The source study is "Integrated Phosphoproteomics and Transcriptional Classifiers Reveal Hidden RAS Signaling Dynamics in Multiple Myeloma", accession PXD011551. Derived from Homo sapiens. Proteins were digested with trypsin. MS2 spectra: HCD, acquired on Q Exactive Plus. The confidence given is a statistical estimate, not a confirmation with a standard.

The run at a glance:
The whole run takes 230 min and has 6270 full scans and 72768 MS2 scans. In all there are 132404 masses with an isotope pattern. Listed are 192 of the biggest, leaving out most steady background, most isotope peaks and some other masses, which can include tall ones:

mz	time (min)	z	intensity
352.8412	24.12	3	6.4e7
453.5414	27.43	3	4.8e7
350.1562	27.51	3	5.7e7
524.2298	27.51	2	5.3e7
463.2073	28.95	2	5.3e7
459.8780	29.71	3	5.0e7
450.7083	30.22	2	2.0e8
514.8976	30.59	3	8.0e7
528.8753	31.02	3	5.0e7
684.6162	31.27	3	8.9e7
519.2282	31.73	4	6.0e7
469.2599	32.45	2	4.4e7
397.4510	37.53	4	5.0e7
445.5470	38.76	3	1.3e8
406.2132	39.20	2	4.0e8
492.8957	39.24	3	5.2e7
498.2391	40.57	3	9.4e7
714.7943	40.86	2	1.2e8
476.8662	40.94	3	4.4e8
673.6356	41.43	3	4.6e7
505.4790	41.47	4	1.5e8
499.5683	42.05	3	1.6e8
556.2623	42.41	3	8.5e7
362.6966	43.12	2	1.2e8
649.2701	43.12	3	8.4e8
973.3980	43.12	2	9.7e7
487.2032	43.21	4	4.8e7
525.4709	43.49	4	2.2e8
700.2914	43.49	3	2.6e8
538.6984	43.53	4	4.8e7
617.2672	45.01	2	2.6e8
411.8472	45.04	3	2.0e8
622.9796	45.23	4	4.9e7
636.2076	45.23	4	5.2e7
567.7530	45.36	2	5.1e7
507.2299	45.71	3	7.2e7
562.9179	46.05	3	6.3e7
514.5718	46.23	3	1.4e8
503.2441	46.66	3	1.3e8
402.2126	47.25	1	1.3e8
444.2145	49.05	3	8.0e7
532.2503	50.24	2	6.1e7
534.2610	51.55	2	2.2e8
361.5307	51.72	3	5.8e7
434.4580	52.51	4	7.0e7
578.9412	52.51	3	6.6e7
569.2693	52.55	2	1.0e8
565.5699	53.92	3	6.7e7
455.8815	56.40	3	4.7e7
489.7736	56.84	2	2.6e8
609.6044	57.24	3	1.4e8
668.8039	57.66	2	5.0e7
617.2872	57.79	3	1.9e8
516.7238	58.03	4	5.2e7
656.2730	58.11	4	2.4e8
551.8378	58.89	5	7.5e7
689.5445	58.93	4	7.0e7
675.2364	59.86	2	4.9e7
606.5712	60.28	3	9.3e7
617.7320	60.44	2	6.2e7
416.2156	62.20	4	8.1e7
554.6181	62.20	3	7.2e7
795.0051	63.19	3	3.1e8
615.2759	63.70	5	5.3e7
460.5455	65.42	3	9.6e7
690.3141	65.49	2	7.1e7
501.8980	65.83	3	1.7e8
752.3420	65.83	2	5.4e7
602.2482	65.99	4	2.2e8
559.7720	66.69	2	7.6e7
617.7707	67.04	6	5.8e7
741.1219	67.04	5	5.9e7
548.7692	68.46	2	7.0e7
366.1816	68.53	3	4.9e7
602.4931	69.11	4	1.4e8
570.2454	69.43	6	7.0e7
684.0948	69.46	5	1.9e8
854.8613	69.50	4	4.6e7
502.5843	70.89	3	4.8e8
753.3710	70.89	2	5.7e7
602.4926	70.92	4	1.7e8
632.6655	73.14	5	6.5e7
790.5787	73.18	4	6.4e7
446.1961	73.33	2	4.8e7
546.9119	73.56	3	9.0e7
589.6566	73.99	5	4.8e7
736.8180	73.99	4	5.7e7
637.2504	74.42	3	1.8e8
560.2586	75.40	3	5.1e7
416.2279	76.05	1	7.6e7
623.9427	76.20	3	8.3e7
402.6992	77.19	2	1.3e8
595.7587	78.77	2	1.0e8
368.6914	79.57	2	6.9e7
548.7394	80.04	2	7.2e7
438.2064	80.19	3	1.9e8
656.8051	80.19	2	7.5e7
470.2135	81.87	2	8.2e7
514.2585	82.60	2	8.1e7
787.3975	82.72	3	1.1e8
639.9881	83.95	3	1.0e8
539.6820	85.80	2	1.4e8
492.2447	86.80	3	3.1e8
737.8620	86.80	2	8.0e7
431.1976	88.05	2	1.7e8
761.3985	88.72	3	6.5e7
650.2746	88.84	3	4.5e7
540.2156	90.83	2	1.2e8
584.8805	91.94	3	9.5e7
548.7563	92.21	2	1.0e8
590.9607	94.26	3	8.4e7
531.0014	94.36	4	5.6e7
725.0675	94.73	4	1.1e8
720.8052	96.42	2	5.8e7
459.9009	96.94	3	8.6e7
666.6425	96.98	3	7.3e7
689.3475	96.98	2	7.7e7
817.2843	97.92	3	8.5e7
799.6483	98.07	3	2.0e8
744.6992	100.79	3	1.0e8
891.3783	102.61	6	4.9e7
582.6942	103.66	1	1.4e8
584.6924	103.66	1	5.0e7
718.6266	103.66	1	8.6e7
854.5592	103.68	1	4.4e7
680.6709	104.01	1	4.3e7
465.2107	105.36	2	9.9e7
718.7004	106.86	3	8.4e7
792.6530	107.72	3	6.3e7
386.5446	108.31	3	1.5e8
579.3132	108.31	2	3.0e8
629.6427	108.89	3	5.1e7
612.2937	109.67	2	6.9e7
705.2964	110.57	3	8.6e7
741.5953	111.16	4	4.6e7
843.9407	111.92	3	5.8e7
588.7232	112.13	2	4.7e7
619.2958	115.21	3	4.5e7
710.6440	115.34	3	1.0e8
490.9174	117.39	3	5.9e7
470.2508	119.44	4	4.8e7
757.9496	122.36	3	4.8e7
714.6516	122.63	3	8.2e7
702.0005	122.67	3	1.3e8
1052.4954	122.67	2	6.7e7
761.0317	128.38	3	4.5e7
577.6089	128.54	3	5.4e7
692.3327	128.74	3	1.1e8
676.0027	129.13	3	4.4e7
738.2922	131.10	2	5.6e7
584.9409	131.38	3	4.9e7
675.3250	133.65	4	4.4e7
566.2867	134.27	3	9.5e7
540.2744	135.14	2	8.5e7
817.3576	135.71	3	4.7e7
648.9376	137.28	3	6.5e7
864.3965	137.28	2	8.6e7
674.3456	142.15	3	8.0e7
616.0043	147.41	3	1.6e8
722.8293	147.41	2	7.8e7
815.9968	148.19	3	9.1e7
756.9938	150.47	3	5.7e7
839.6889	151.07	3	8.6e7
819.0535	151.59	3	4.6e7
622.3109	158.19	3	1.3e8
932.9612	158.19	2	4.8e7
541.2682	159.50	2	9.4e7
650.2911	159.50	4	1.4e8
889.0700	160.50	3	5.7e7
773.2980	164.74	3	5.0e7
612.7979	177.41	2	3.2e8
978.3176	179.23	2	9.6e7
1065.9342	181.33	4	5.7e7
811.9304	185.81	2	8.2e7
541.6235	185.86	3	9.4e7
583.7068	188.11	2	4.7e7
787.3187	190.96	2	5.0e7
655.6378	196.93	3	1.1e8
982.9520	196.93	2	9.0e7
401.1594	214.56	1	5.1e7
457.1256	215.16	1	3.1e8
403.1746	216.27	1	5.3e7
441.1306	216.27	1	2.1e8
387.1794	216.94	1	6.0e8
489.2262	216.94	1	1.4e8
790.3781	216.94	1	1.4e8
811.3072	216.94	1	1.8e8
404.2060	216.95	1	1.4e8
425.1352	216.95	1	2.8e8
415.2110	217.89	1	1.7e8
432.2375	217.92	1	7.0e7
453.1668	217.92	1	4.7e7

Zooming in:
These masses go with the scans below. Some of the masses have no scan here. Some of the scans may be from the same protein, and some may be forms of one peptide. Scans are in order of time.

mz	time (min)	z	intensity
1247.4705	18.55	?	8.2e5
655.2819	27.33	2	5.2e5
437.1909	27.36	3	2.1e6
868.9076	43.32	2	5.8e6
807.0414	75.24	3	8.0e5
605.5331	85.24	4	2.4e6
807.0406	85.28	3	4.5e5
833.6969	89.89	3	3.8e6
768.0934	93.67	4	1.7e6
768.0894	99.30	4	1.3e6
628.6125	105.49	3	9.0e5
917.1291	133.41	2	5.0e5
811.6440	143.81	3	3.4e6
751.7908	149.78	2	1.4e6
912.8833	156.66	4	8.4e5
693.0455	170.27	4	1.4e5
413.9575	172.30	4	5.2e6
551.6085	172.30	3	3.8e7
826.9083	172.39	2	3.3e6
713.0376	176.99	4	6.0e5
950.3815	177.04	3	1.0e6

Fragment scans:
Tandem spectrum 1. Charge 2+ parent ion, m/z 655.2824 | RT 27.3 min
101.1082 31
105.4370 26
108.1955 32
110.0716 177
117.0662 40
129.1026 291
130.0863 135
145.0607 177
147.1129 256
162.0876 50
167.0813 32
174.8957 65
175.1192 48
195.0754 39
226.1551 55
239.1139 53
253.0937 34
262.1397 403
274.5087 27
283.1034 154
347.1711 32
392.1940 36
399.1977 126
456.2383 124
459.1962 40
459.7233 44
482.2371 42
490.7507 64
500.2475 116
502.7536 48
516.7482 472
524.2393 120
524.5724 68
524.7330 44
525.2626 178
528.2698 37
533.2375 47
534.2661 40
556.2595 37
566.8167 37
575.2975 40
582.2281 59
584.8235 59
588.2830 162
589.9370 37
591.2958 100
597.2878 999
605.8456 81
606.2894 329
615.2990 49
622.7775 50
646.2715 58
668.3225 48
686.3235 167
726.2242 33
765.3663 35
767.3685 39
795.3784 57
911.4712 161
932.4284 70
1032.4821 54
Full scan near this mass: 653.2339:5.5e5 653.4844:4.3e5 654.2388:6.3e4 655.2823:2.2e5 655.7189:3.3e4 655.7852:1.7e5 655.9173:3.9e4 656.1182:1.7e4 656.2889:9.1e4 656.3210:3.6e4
Peptide matches:
1. SGSS[Phospho]PKWTHDK | almost certain
From: Bcl-2-associated transcription factor 1 (BCLAF1, Q9NYF8)
Matched peaks: 101.1082 (Imm-K) | 110.0716 (Imm-H) | 117.0662 (a2) | 129.1026 (y1-H2O) | 130.0863 (y1-NH3) | 145.0607 (b2) | 147.1129 (y1) | 262.1397 (y2) | 399.1977 (y3) | 456.2383 (y7++) | 482.2371 (y4-H2O) | 490.7507 (y8-H3PO4++) | 500.2475 (y4) | 533.2375 (b10-H3PO4++) | 534.2661 (y9-H3PO4++) | 582.2281 (b10++) | 606.2894 (precursor-H3PO4++) | 646.2715 (precursor-H2O++) | 668.3225 (y5-H2O) | 686.3235 (y5) | 765.3663 (PKWTHD internal) | 911.4712 (y7)

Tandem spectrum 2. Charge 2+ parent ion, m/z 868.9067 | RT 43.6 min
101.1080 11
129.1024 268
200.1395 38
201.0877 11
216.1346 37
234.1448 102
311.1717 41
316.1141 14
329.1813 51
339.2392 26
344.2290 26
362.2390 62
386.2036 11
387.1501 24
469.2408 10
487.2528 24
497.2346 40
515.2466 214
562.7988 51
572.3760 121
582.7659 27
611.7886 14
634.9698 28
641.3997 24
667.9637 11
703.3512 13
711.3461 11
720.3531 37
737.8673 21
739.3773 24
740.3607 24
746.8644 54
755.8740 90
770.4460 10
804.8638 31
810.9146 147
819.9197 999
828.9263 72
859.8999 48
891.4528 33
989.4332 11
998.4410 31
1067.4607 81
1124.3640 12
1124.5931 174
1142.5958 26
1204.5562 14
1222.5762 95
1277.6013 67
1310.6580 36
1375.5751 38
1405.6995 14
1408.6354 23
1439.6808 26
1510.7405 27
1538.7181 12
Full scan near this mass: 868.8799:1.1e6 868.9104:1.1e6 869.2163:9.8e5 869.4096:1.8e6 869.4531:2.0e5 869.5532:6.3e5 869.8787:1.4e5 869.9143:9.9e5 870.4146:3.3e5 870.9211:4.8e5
Peptide matches:
1. KAEGEPQEES[Phospho]PLKSK | almost certain
From: Bcl-2-associated transcription factor 1 (BCLAF1, Q9NYF8)
Matched peaks: 101.1080 (a1) | 129.1024 (y1-H2O) | 200.1395 (b2) | 201.0877 (AE internal) | 216.1346 (y2-H2O) | 234.1448 (y2) | 311.1717 (b3-H2O) | 316.1141 (EGE internal) | 329.1813 (b3) | 339.2392 (PLK internal) | 344.2290 (y3-H2O) | 362.2390 (y3) | 386.2036 (b4) | 387.1501 (QEE internal) | 487.2528 (a5) | 497.2346 (b5-H2O) | 515.2466 (b5) | 562.7988 (y10-H3PO4++) | 572.3760 (y5) | 582.7659 (b11-H3PO4++) | 611.7886 (y10++) | 641.3997 (y6-H3PO4) | 703.3512 (b13-H3PO4++) | 720.3531 (y13-H3PO4++) | 739.3773 (y6) | 740.3607 (b7) | 746.8644 (b14-H3PO4++) | 755.8740 (y14-H3PO4++) | 770.4460 (y7-H3PO4) | 804.8638 (y14++) | 819.9197 (precursor-H3PO4++) | 859.8999 (precursor-H2O++) | 998.4410 (b9) | 1067.4607 (b10-H3PO4) | 1124.5931 (y10-H3PO4) | 1204.5562 (y10-H2O) | 1222.5762 (y10) | 1277.6013 (b12-H3PO4) | 1310.6580 (y12-H3PO4) | 1375.5751 (b12) | 1405.6995 (b13-H3PO4) | 1408.6354 (y12) | 1510.7405 (y14-H3PO4)

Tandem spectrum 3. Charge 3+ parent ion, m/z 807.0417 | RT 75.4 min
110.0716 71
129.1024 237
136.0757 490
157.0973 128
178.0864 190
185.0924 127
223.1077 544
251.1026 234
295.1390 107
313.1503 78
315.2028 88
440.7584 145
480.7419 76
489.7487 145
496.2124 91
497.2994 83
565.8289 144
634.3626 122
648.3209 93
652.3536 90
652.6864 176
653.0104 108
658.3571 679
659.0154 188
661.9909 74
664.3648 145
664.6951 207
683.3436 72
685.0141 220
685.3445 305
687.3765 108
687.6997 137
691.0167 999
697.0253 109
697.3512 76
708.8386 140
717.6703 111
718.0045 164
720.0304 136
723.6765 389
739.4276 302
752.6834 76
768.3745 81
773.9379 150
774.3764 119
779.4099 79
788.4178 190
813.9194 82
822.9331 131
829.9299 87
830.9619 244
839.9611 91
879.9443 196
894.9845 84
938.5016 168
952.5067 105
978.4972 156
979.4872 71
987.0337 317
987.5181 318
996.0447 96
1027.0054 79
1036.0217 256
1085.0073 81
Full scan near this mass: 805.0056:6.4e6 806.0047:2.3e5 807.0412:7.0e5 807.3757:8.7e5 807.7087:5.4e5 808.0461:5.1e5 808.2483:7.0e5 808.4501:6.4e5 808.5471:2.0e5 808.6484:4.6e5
Peptide matches:
1. YSPSQNS[Phospho]PIHHIPSRRS[Phospho]PAK | more likely than not
2. YSPSQNS[Phospho]PIHHIPS[Phospho]RRSPAK | less likely
From: Bcl-2-associated transcription factor 1 (BCLAF1, Q9NYF8)
Matched peaks (best match): 110.0716 (Imm-H) | 129.1024 (y1-H2O) | 136.0757 (Imm-Y) | 223.1077 (a2) | 251.1026 (b2) | 295.1390 (PSQ-H2O internal) | 313.1503 (PSQ internal) | 315.2028 (y3) | 440.7584 (y8-H3PO4++) | 480.7419 (y8-H2O++) | 489.7487 (y8++) | 497.2994 (y9-H3PO4++) | 565.8289 (y10-H3PO4++) | 634.3626 (y11-H3PO4++) | 683.3436 (y11++) | 723.6765 (y18+++) | 739.4276 (y13-H3PO4++) | 752.6834 (y19+++) | 774.3764 (precursor-H3PO4+++) | 779.4099 (y13-H2O++) | 788.4178 (y13++) | 822.9331 (y14-H3PO4++) | 879.9443 (y15-H3PO4++) | 978.4972 (y8) | 1036.0217 (y18-H3PO4++) | 1085.0073 (y18++)

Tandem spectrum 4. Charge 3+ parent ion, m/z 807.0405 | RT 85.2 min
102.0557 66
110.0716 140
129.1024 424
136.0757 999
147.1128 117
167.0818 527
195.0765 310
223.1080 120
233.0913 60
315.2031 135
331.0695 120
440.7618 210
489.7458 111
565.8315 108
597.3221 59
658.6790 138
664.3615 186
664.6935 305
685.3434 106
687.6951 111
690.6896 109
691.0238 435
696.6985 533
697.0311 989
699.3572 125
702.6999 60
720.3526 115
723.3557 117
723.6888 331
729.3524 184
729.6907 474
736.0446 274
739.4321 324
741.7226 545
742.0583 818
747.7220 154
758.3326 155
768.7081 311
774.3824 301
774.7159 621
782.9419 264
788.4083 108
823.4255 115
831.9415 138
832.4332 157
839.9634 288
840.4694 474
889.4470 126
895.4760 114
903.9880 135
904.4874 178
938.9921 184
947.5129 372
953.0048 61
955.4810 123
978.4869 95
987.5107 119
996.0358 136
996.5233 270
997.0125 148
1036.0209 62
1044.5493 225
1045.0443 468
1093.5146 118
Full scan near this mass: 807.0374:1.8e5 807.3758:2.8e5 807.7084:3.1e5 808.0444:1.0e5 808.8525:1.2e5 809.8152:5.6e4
Peptide matches:
1. YS[Phospho]PSQNSPIHHIPSRRS[Phospho]PAK | more likely than not
2. YS[Phospho]PSQNSPIHHIPS[Phospho]RRSPAK | less likely
From: Bcl-2-associated transcription factor 1 (BCLAF1, Q9NYF8)
Matched peaks (best match): 110.0716 (Imm-H) | 129.1024 (y1-H2O) | 136.0757 (Imm-Y) | 147.1128 (y1) | 233.0913 (b2-H3PO4) | 315.2031 (y3) | 331.0695 (b2) | 440.7618 (y8-H3PO4++) | 489.7458 (y8++) | 565.8315 (y10-H3PO4++) | 739.4321 (y13-H3PO4++) | 774.3824 (precursor-H3PO4+++) | 774.7159 (precursor-H3PO4+++ 13C) | 782.9419 (y14-H3PO4++) | 788.4083 (y13++) | 823.4255 (y14-NH3++) | 831.9415 (y14++) | 839.9634 (y15-H3PO4++) | 840.4694 (y15-H3PO4++ 13C) | 903.9880 (y16-H3PO4++) | 904.4874 (y16-H3PO4++ 13C) | 947.5129 (y17-H3PO4++) | 978.4869 (y8) | 987.5107 (y17-H2O++) | 996.0358 (y18-H3PO4++) | 1036.0209 (y18-H2O++) | 1045.0443 (y18++) | 1093.5146 (b10-H3PO4)

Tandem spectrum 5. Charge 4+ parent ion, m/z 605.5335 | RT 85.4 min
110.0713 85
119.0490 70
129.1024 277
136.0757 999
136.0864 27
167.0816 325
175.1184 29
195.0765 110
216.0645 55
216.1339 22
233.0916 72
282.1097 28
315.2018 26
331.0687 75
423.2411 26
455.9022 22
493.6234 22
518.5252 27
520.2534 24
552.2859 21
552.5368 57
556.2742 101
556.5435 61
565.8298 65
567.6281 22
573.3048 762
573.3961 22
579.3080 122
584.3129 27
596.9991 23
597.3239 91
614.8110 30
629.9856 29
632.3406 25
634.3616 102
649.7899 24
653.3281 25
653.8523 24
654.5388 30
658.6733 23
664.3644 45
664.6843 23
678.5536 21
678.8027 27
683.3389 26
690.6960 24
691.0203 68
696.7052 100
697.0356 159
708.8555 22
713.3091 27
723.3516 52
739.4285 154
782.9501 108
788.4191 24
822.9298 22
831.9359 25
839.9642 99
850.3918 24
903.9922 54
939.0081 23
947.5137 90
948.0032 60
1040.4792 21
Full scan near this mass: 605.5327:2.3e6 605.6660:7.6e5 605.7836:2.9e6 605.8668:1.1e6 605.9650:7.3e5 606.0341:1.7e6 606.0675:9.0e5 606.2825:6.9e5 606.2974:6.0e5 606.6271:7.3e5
Peptide matches:
1. YS[Phospho]PSQNSPIHHIPSRRS[Phospho]PAK | more likely than not
2. YS[Phospho]PSQNSPIHHIPS[Phospho]RRSPAK | less likely
From: Bcl-2-associated transcription factor 1 (BCLAF1, Q9NYF8)
Matched peaks (best match): 110.0713 (Imm-H) | 129.1024 (y1-H2O) | 136.0757 (Imm-Y) | 233.0916 (b2-H3PO4) | 315.2018 (y3) | 331.0687 (b2) | 455.9022 (y11+++) | 565.8298 (y10-H3PO4++) | 614.8110 (y10++) | 634.3616 (y11-H3PO4++) | 683.3389 (y11++) | 739.4285 (y13-H3PO4++) | 782.9501 (y14-H3PO4++) | 788.4191 (y13++) | 822.9298 (y14-H2O++) | 831.9359 (y14++) | 839.9642 (y15-H3PO4++) | 903.9922 (y16-H3PO4++) | 947.5137 (y17-H3PO4++)

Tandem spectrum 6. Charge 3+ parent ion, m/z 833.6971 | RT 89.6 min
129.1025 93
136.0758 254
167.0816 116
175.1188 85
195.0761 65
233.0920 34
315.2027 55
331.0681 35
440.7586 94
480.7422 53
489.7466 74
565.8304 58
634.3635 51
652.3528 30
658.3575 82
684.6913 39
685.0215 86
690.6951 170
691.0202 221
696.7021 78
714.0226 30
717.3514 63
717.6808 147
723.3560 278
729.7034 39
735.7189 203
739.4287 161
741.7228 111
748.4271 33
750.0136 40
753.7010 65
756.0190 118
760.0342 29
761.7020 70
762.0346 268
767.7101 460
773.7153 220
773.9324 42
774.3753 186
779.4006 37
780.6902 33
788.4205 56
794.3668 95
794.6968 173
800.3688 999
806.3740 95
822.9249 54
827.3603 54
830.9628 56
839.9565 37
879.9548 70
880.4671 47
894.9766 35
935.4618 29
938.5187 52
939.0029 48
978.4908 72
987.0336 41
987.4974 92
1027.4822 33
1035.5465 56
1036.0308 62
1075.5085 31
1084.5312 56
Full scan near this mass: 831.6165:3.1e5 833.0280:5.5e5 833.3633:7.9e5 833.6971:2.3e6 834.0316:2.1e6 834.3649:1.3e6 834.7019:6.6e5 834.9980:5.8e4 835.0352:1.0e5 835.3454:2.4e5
Peptide matches:
1. YS[Phospho]PSQNS[Phospho]PIHHIPSRRS[Phospho]PAK | more likely than not
2. YS[Phospho]PSQNS[Phospho]PIHHIPS[Phospho]RRSPAK | less likely
From: Bcl-2-associated transcription factor 1 (BCLAF1, Q9NYF8)
Matched peaks (best match): 129.1025 (y1-H2O) | 136.0758 (Imm-Y) | 233.0920 (b2-H3PO4) | 315.2027 (y3) | 331.0681 (b2) | 440.7586 (y8-H3PO4++) | 480.7422 (y8-H2O++) | 489.7466 (y8++) | 565.8304 (y10-H3PO4++) | 634.3635 (y11-H3PO4++) | 739.4287 (y13-H3PO4++) | 779.4006 (y13-H2O++) | 788.4205 (y13++) | 822.9249 (y14-H3PO4++) | 879.9548 (y15-H3PO4++) | 978.4908 (y8) | 987.4974 (y17-H3PO4++) | 1027.4822 (y17-H2O++) | 1036.0308 (y18-H3PO4++)

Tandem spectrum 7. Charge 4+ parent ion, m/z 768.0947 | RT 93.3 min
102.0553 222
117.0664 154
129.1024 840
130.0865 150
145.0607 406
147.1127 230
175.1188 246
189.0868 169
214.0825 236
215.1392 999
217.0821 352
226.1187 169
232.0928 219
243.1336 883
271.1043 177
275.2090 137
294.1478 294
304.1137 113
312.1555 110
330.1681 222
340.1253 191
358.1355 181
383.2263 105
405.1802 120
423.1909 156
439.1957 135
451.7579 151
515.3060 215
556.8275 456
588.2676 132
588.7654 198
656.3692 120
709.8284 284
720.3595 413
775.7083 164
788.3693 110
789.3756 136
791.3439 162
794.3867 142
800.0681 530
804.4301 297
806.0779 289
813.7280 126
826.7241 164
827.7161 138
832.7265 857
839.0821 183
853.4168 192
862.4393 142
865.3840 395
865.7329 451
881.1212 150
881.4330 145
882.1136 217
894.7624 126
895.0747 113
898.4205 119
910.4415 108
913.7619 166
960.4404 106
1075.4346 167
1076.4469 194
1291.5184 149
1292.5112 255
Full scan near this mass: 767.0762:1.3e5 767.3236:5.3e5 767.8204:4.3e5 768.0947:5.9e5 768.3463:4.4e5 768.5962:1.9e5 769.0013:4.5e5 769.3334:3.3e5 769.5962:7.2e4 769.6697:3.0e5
Peptide matches:
1. SGSGSVGNGSSRYS[Phospho]PSQNS[Phospho]PIHHIPSRR with an M+1 precursor | about even
2. SGSGSVGNGSSRYS[Phospho]PS[Phospho]QNSPIHHIPSRR with an M+1 precursor | less likely
3. SGSGSVGNGSS[Phospho]RYSPSQNS[Phospho]PIHHIPSRR with an M+1 precursor | less likely
4. SGSGSVGNGS[Phospho]SRYSPSQNS[Phospho]PIHHIPSRR with an M+1 precursor | less likely
From: Bcl-2-associated transcription factor 1 (BCLAF1, Q9NYF8), if the peptide is right
Matched peaks (best match): 117.0664 (a2) | 145.0607 (b2) | 175.1188 (y1) | 214.0825 (b3-H2O) | 232.0928 (b3) | 271.1043 (b4-H2O) | 358.1355 (b5-H2O) | 383.2263 (y6++) | 451.7579 (y7++) | 515.3060 (y4) | 556.8275 (y9++) | 804.4301 (y14-H3PO4++) | 853.4168 (y14++) | 865.3840 (y22+++)

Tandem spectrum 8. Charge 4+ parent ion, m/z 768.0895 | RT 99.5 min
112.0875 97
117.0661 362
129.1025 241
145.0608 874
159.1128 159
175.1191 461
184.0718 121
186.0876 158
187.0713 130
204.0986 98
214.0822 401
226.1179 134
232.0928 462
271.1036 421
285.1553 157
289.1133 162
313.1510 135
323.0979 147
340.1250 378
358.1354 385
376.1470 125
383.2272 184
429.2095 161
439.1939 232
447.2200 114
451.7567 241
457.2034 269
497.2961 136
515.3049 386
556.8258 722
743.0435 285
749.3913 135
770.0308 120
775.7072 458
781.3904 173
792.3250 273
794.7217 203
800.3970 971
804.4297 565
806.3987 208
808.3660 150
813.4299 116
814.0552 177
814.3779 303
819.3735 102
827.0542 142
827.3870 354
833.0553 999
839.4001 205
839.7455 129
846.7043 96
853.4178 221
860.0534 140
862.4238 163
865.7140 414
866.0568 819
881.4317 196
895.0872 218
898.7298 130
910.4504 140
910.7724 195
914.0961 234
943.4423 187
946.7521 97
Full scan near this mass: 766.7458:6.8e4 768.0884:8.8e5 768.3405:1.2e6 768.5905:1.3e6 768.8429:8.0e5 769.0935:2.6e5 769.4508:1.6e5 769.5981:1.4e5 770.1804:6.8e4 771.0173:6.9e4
Peptide matches:
1. SGSGSVGNGSSRYS[Phospho]PSQNS[Phospho]PIHHIPSRR with an M+1 precursor | about even
2. SGSGSVGNGSSRYS[Phospho]PS[Phospho]QNSPIHHIPSRR with an M+1 precursor | less likely
3. SGSGSVGNGSS[Phospho]RYSPSQNS[Phospho]PIHHIPSRR with an M+1 precursor | less likely
4. SGSGSVGNGS[Phospho]SRYSPSQNS[Phospho]PIHHIPSRR with an M+1 precursor | less likely
From: Bcl-2-associated transcription factor 1 (BCLAF1, Q9NYF8), if the peptide is right
Matched peaks (best match): 112.0875 (Imm-R-NH3) | 117.0661 (a2) | 145.0608 (b2) | 175.1191 (y1) | 204.0986 (a3) | 214.0822 (b3-H2O) | 232.0928 (b3) | 271.1036 (b4-H2O) | 289.1133 (b4) | 313.1510 (PSQ internal) | 358.1354 (b5-H2O) | 376.1470 (b5) | 383.2272 (y6++) | 451.7567 (y7++) | 457.2034 (b6-H2O) | 497.2961 (y4-H2O) | 515.3049 (y4) | 556.8258 (y9++) | 804.4297 (y14-H3PO4++) | 808.3660 (y20+++) | 853.4178 (y14++)

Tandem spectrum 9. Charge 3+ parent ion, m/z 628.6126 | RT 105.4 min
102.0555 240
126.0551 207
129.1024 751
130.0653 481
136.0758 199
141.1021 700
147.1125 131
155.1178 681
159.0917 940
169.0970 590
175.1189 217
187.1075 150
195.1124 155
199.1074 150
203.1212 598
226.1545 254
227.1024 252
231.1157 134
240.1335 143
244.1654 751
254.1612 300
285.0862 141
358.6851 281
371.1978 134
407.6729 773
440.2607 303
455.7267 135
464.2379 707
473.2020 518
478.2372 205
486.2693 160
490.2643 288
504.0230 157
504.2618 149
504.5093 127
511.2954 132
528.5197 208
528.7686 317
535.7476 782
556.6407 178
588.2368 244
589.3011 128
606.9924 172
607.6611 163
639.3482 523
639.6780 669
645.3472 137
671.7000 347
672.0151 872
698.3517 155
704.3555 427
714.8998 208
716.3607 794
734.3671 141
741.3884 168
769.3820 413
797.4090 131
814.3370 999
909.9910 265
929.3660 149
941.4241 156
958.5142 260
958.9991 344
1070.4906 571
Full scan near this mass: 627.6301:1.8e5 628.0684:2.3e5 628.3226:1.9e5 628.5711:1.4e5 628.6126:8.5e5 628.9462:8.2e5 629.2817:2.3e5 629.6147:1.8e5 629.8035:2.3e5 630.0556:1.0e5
Peptide matches:
1. RPKEEEWDPEYT[Phospho]PK | almost certain
From: Bcl-2-associated transcription factor 1 (BCLAF1, Q9NYF8)
Matched peaks: 102.0555 (Imm-E) | 129.1024 (y1-H2O) | 136.0758 (Imm-Y) | 147.1125 (y1) | 159.0917 (Imm-W) | 226.1545 (y2-H2O) | 244.1654 (y2) | 254.1612 (b2) | 358.6851 (y6-H3PO4++) | 407.6729 (y6++) | 478.2372 (b7++) | 490.2643 (y4-H3PO4) | 511.2954 (b4) | 535.7476 (b8++) | 588.2368 (y4) | 716.3607 (y6-H3PO4) | 741.3884 (a6) | 769.3820 (b6) | 814.3370 (y6) | 929.3660 (y7) | 1070.4906 (b8)

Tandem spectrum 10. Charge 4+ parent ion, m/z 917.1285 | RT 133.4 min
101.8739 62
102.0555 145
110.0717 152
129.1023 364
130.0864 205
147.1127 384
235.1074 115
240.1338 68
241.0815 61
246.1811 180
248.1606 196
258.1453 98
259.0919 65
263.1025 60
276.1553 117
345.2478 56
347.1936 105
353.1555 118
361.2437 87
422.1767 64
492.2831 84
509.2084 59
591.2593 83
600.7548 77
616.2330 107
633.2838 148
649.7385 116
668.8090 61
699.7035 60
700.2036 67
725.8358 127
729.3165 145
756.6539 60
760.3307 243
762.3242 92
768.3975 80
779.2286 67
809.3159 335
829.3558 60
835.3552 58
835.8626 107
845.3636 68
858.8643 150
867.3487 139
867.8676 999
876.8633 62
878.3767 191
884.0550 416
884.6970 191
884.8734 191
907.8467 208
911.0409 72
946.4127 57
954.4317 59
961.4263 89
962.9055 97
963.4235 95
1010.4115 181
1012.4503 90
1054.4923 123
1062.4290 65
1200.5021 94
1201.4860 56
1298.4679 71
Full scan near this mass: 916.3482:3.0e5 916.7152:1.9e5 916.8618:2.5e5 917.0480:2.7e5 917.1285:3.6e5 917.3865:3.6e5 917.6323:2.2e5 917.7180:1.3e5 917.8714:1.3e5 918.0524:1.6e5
Peptide matches:
1. SGSS[Phospho]PKWTHDKYQGDGIVEDEEETM[Oxidation]ENNEEK with an M+1 precursor | about even
2. S[Phospho]GSSPKWTHDKYQGDGIVEDEEETM[Oxidation]ENNEEK with an M+1 precursor | less likely
3. SGSSPKWTHDKY[Phospho]QGDGIVEDEEETM[Oxidation]ENNEEK with an M+1 precursor | less likely
4. SGS[Phospho]SPKWTHDKYQGDGIVEDEEETM[Oxidation]ENNEEK with an M+1 precursor | less likely
From: Bcl-2-associated transcription factor 1 (BCLAF1, Q9NYF8)
Matched peaks (best match): 102.0555 (Imm-E) | 110.0717 (Imm-H) | 129.1023 (y1-H2O) | 130.0864 (y1-NH3) | 147.1127 (y1) | 258.1453 (y2-H2O) | 276.1553 (y2) | 633.2838 (y5) | 756.6539 (b20+++) | 762.3242 (y6) | 845.3636 (y7-CH4SO) | 946.4127 (y8-CH4SO) | 962.9055 (b17++) | 1010.4115 (y8) | 1012.4503 (b18++)

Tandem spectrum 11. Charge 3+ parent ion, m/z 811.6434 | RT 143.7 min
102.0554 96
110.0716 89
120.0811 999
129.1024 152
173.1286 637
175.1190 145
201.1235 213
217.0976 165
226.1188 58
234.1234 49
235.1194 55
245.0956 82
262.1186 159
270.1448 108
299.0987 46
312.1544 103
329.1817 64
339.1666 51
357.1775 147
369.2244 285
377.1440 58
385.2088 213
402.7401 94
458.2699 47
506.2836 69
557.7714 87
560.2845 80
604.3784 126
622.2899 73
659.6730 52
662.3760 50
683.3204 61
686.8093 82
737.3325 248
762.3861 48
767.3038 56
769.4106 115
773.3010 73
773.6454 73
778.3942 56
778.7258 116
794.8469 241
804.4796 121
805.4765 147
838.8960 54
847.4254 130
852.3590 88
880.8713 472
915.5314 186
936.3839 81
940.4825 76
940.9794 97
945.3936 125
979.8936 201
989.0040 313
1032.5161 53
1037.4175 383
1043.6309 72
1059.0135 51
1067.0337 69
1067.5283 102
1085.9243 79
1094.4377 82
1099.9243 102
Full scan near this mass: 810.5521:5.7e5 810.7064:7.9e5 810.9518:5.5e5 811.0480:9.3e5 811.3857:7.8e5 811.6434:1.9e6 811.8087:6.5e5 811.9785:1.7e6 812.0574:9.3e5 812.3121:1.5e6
Peptide matches:
1. FNDS[Phospho]EGDDTEETEDYRQFR | almost certain
From: Bcl-2-associated transcription factor 1 (BCLAF1, Q9NYF8)
Matched peaks: 102.0554 (Imm-E) | 120.0811 (Imm-F) | 175.1190 (y1) | 234.1234 (a2) | 262.1186 (b2) | 377.1440 (b3) | 385.2088 (y5++) | 557.7714 (y8++) | 622.2899 (y9++) | 686.8093 (y10++) | 737.3325 (y11++) | 769.4106 (y5) | 794.8469 (y12++) | 852.3590 (y13++) | 880.8713 (y14++) | 936.3839 (y15-H2O++) | 945.3936 (y15++) | 1037.4175 (y17-H3PO4++) | 1094.4377 (y18-H3PO4++)

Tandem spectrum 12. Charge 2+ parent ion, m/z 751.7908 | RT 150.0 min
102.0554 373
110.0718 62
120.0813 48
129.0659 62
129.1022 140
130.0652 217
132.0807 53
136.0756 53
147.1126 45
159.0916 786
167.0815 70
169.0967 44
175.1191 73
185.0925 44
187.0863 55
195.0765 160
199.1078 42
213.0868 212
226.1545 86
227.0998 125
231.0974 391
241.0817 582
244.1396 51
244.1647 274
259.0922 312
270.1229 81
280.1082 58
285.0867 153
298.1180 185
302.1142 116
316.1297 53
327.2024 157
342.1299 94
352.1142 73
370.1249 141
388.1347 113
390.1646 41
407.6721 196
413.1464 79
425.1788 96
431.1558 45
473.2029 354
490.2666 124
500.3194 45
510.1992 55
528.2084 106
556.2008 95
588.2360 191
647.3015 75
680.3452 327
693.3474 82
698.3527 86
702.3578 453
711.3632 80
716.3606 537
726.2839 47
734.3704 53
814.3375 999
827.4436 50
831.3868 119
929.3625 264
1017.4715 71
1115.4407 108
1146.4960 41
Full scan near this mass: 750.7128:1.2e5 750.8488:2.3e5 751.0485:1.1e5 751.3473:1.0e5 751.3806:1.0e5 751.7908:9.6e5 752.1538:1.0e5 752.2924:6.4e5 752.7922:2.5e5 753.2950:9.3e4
Relative to scan 9, this peptide measures about 381.25 Da lighter. The peaks in common include that scan's y1, y2, y4, y6, y6++ and y7. Shifted by that mass: scan 9's b6 to 388.1347 (b3 here).
Peptide matches:
1. EEEWDPEYT[Phospho]PK | almost certain
From: Bcl-2-associated transcription factor 1 (BCLAF1, Q9NYF8) (or a close relative)
Matched peaks: 102.0554 (a1) | 129.1022 (y1-H2O) | 136.0756 (Imm-Y) | 147.1126 (y1) | 159.0916 (Imm-W) | 185.0925 (DP-CO internal) | 213.0868 (DP internal) | 226.1545 (y2-H2O) | 231.0974 (a2) | 241.0817 (b2-H2O) | 244.1647 (y2) | 259.0922 (b2) | 298.1180 (EW-H2O internal) | 302.1142 (WD internal) | 316.1297 (EW internal) | 327.2024 (y3-H3PO4) | 342.1299 (DPE internal) | 370.1249 (b3-H2O) | 388.1347 (b3) | 390.1646 (PEY internal) | 407.6721 (y6++) | 413.1464 (EWD-H2O internal) | 425.1788 (y3) | 431.1558 (EWD internal) | 490.2666 (y4-H3PO4) | 528.2084 (EWDP internal) | 556.2008 (b4-H2O) | 588.2360 (y4) | 716.3606 (y6-H3PO4) | 814.3375 (y6) | 831.3868 (y7-H3PO4) | 929.3625 (y7) | 1017.4715 (y8-H3PO4) | 1115.4407 (y8)

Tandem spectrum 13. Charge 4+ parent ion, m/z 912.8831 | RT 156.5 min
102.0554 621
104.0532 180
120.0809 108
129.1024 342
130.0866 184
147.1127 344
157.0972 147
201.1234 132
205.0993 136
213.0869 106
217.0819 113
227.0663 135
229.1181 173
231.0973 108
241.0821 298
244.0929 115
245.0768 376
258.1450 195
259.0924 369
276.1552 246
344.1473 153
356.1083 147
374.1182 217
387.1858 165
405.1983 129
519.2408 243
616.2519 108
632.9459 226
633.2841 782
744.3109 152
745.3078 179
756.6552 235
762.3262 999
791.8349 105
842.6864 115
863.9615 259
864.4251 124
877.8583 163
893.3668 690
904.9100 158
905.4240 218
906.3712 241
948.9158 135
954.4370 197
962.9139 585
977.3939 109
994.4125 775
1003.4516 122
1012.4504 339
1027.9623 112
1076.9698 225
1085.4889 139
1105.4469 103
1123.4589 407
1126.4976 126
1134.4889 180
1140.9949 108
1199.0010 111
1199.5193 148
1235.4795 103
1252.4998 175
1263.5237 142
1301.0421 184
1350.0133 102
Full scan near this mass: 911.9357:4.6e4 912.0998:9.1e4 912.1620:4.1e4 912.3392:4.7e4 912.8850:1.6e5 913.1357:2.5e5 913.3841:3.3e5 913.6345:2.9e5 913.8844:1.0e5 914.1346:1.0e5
Peptide matches:
1. SGSS[Phospho]PKWTHDKYQGDGIVEDEEETMENNEEK | more likely than not
2. SGS[Phospho]SPKWTHDKYQGDGIVEDEEETMENNEEK | less likely
From: Bcl-2-associated transcription factor 1 (BCLAF1, Q9NYF8)
Matched peaks (best match): 102.0554 (Imm-E) | 104.0532 (Imm-M) | 129.1024 (y1-H2O) | 130.0866 (y1-NH3) | 147.1127 (y1) | 201.1234 (VE-CO internal) | 213.0869 (ET-H2O internal) | 217.0819 (ED-CO internal) | 227.0663 (ED-H2O internal) | 229.1181 (VE internal) | 231.0973 (ET internal) | 241.0821 (EE-H2O internal) | 244.0929 (EN internal) | 245.0768 (ED internal) | 258.1450 (y2-H2O) | 259.0924 (EE internal) | 276.1552 (y2) | 344.1473 (VED internal) | 356.1083 (EDE-H2O internal) | 374.1182 (EDE internal) | 387.1858 (y3-H2O) | 405.1983 (y3) | 519.2408 (y4) | 616.2519 (y5-NH3) | 633.2841 (y5) | 744.3109 (y6-H2O) | 756.6552 (b20+++) | 762.3262 (y6) | 791.8349 (b13++) | 842.6864 (b22+++) | 877.8583 (b15++) | 893.3668 (y7) | 906.3712 (b16++) | 962.9139 (b17++) | 977.3939 (y8-NH3) | 994.4125 (y8) | 1003.4516 (b18-H2O++) | 1012.4504 (b18++) | 1076.9698 (b19++) | 1085.4889 (b20-H3PO4++) | 1105.4469 (y9-H2O) | 1123.4589 (y9) | 1134.4889 (b20++) | 1199.0010 (b21++) | 1235.4795 (y10-NH3) | 1252.4998 (y10) | 1263.5237 (b22++) | 1301.0421 (y22++)

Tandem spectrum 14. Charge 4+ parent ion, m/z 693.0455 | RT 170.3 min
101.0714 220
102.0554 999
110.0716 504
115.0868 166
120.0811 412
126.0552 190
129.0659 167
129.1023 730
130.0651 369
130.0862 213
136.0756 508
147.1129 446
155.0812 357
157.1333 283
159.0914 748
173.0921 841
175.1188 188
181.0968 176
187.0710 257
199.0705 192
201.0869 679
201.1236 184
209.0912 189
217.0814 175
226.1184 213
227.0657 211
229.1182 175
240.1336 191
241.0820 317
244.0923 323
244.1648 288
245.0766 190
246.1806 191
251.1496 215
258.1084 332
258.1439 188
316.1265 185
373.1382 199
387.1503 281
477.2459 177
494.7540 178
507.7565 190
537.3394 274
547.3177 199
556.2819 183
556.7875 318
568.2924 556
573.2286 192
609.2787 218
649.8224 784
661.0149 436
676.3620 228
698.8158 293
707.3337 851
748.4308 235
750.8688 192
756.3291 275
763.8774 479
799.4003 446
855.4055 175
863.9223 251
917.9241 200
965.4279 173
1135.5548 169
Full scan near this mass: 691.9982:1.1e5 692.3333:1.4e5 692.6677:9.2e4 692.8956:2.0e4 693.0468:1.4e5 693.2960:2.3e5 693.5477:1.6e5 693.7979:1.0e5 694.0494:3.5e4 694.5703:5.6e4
Peptide matches:
1. AEGEWEDQEALDYFS[Phospho]DKESGKQK | almost certain
From: Bcl-2-associated transcription factor 1 (BCLAF1, Q9NYF8)
Matched peaks: 101.0714 (Imm-Q) | 102.0554 (Imm-E) | 120.0811 (Imm-F) | 129.1023 (y1-H2O) | 130.0862 (y1-NH3) | 136.0756 (Imm-Y) | 147.1129 (y1) | 159.0914 (Imm-W) | 173.0921 (a2) | 187.0710 (EG internal) | 199.0705 (ES-H2O internal) | 201.0869 (b2) | 201.1236 (LD-CO internal) | 217.0814 (ES internal) | 227.0657 (ED-H2O internal) | 229.1182 (LD internal) | 244.0923 (DQ internal) | 245.0766 (ED internal) | 258.1084 (b3) | 258.1439 (y2-NH3) | 316.1265 (EW internal) | 373.1382 (EDQ internal) | 387.1503 (b4) | 494.7540 (y9-H3PO4++) | 547.3177 (y5) | 568.2924 (y10-H3PO4++) | 573.2286 (b5) | 649.8224 (y11-H3PO4++) | 676.3620 (y6) | 698.8158 (y11++) | 707.3337 (y12-H3PO4++) | 756.3291 (y12++) | 763.8774 (y13-H3PO4++) | 799.4003 (y14-H3PO4++) | 863.9223 (y15-H3PO4++)

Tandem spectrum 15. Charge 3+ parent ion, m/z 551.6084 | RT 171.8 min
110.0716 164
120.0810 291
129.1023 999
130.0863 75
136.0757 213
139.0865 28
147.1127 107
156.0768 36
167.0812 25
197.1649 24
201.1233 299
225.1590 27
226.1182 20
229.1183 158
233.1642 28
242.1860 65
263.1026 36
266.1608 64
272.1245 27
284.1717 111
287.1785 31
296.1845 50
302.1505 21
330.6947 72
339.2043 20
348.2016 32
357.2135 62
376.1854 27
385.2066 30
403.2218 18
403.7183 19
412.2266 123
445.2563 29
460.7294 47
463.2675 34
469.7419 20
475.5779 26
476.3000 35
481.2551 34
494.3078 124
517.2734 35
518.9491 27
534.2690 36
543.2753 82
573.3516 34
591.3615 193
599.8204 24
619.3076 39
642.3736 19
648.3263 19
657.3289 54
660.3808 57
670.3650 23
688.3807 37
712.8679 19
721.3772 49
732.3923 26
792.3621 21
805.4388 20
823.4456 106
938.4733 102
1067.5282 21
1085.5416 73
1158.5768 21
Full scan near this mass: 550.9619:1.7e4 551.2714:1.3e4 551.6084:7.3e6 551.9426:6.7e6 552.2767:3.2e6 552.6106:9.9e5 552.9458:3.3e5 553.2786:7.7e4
Peptide matches:
1. LKDLFDYS[Phospho]PPLHK | almost certain
From: Bcl-2-associated transcription factor 1 (BCLAF1, Q9NYF8)
Matched peaks: 110.0716 (Imm-H) | 120.0810 (Imm-F) | 129.1023 (y1-H2O) | 130.0863 (y1-NH3) | 136.0757 (Imm-Y) | 147.1127 (y1) | 201.1233 (DL-CO internal) | 225.1590 (b2-NH3) | 229.1183 (DL internal) | 242.1860 (b2) | 263.1026 (FD internal) | 266.1608 (y2-H2O) | 284.1717 (y2) | 296.1845 (y5++) | 330.6947 (y6-H3PO4++) | 339.2043 (b3-H2O) | 348.2016 (PLH internal) | 357.2135 (b3) | 376.1854 (DLF internal) | 412.2266 (y7-H3PO4++) | 445.2563 (PPLH internal) | 469.7419 (y8-H3PO4++) | 476.3000 (y4-H2O) | 494.3078 (y4) | 518.9491 (precursor-H3PO4+++) | 543.2753 (y9-H3PO4++) | 591.3615 (y5) | 599.8204 (y10-H3PO4++) | 657.3289 (y11-H3PO4++) | 660.3808 (y6-H3PO4) | 721.3772 (y12-H3PO4++) | 732.3923 (b6) | 823.4456 (y7-H3PO4) | 938.4733 (y8-H3PO4) | 1085.5416 (y9-H3PO4) | 1158.5768 (b10-H3PO4)

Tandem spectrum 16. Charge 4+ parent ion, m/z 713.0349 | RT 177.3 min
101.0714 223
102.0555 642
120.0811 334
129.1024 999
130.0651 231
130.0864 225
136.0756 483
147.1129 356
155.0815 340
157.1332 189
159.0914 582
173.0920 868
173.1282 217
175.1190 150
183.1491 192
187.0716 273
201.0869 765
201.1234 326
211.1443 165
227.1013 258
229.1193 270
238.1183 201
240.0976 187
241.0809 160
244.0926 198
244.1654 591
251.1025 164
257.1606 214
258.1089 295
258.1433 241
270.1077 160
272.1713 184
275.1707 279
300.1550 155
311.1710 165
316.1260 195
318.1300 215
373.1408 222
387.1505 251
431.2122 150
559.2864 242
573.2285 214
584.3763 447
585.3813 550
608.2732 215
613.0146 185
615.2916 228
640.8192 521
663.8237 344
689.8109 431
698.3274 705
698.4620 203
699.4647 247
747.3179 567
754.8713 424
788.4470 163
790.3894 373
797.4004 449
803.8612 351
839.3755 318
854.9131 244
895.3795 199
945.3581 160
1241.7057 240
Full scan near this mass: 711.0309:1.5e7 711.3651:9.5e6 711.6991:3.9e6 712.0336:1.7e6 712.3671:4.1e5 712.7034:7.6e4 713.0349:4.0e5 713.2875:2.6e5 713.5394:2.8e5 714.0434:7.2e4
Against scan 14, the neutral mass is about 79.96 Da heavier. The peaks in common include that scan's b2, b3, b4, b5 and y1.
Peptide matches:
1. AEGEWEDQEALDYFS[Phospho]DKES[Phospho]GKQK | highly likely
2. AEGEWEDQEALDY[Phospho]FS[Phospho]DKESGKQK | less likely
3. AEGEWEDQEALDY[Phospho]FSDKES[Phospho]GKQK | less likely
From: Bcl-2-associated transcription factor 1 (BCLAF1, Q9NYF8)
Matched peaks (best match): 101.0714 (Imm-Q) | 102.0555 (Imm-E) | 120.0811 (Imm-F) | 129.1024 (y1-H2O) | 130.0864 (y1-NH3) | 136.0756 (Imm-Y) | 147.1129 (y1) | 159.0914 (Imm-W) | 173.0920 (a2) | 201.0869 (b2) | 240.0976 (b3-H2O) | 257.1606 (y2-H2O) | 258.1089 (b3) | 258.1433 (y2-NH3) | 275.1707 (y2) | 300.1550 (ALD internal) | 387.1505 (b4) | 573.2285 (b5) | 608.2732 (y10-H3PO4++) | 689.8109 (y11-H3PO4++) | 747.3179 (y12-H3PO4++) | 803.8612 (y13-H3PO4++) | 839.3755 (y14-H3PO4++) | 945.3581 (b8)

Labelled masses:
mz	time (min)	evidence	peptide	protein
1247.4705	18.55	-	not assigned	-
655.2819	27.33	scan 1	SGSS[Phospho]PKWTHDK	BCLAF1
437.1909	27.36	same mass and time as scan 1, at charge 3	SGSS[Phospho]PKWTHDK	BCLAF1
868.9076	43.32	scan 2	KAEGEPQEES[Phospho]PLKSK	BCLAF1
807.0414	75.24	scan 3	YSPSQNS[Phospho]PIHHIPSRRS[Phospho]PAK (site uncertain)	BCLAF1
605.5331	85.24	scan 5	YS[Phospho]PSQNSPIHHIPSRRS[Phospho]PAK (site uncertain)	BCLAF1
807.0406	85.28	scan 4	YS[Phospho]PSQNSPIHHIPSRRS[Phospho]PAK (site uncertain)	BCLAF1
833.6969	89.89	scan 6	YS[Phospho]PSQNS[Phospho]PIHHIPSRRS[Phospho]PAK (site uncertain)	BCLAF1
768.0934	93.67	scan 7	SGSGSVGNGSSRYS[Phospho]PSQNS[Phospho]PIHHIPSRR with an M+1 precursor (only a guess)	BCLAF1, if the peptide is right
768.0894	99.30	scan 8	SGSGSVGNGSSRYS[Phospho]PSQNS[Phospho]PIHHIPSRR with an M+1 precursor (only a guess)	BCLAF1, if the peptide is right
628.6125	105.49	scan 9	RPKEEEWDPEYT[Phospho]PK	BCLAF1
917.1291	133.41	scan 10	SGSS[Phospho]PKWTHDKYQGDGIVEDEEETM[Oxidation]ENNEEK with an M+1 precursor (site uncertain)	BCLAF1
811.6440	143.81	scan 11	FNDS[Phospho]EGDDTEETEDYRQFR	BCLAF1
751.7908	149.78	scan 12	EEEWDPEYT[Phospho]PK	BCLAF1 (or a close relative)
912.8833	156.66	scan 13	SGSS[Phospho]PKWTHDKYQGDGIVEDEEETMENNEEK (site uncertain)	BCLAF1
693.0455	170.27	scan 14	AEGEWEDQEALDYFS[Phospho]DKESGKQK	BCLAF1
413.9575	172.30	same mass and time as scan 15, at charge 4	LKDLFDYS[Phospho]PPLHK	BCLAF1
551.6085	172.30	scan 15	LKDLFDYS[Phospho]PPLHK	BCLAF1
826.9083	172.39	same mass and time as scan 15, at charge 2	LKDLFDYS[Phospho]PPLHK	BCLAF1
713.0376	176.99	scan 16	AEGEWEDQEALDYFS[Phospho]DKES[Phospho]GKQK (site uncertain)	BCLAF1
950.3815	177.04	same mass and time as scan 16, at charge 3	AEGEWEDQEALDYFS[Phospho]DKES[Phospho]GKQK (site uncertain)	BCLAF1

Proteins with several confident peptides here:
- Scans 1, 2, 3, 4, 5, 6, 9, 10, 11, 12, 13, 14, 15 and 16: 9 peptides of Bcl-2-associated transcription factor 1 (BCLAF1, Q9NYF8). These scans cover residues 168-182, 284-303, 371-412, 505-517, 829-842 and 881-911 of its 920 residues. 1 of the peptides could also come from a close relative. Scans 7 and 8 may belong here too.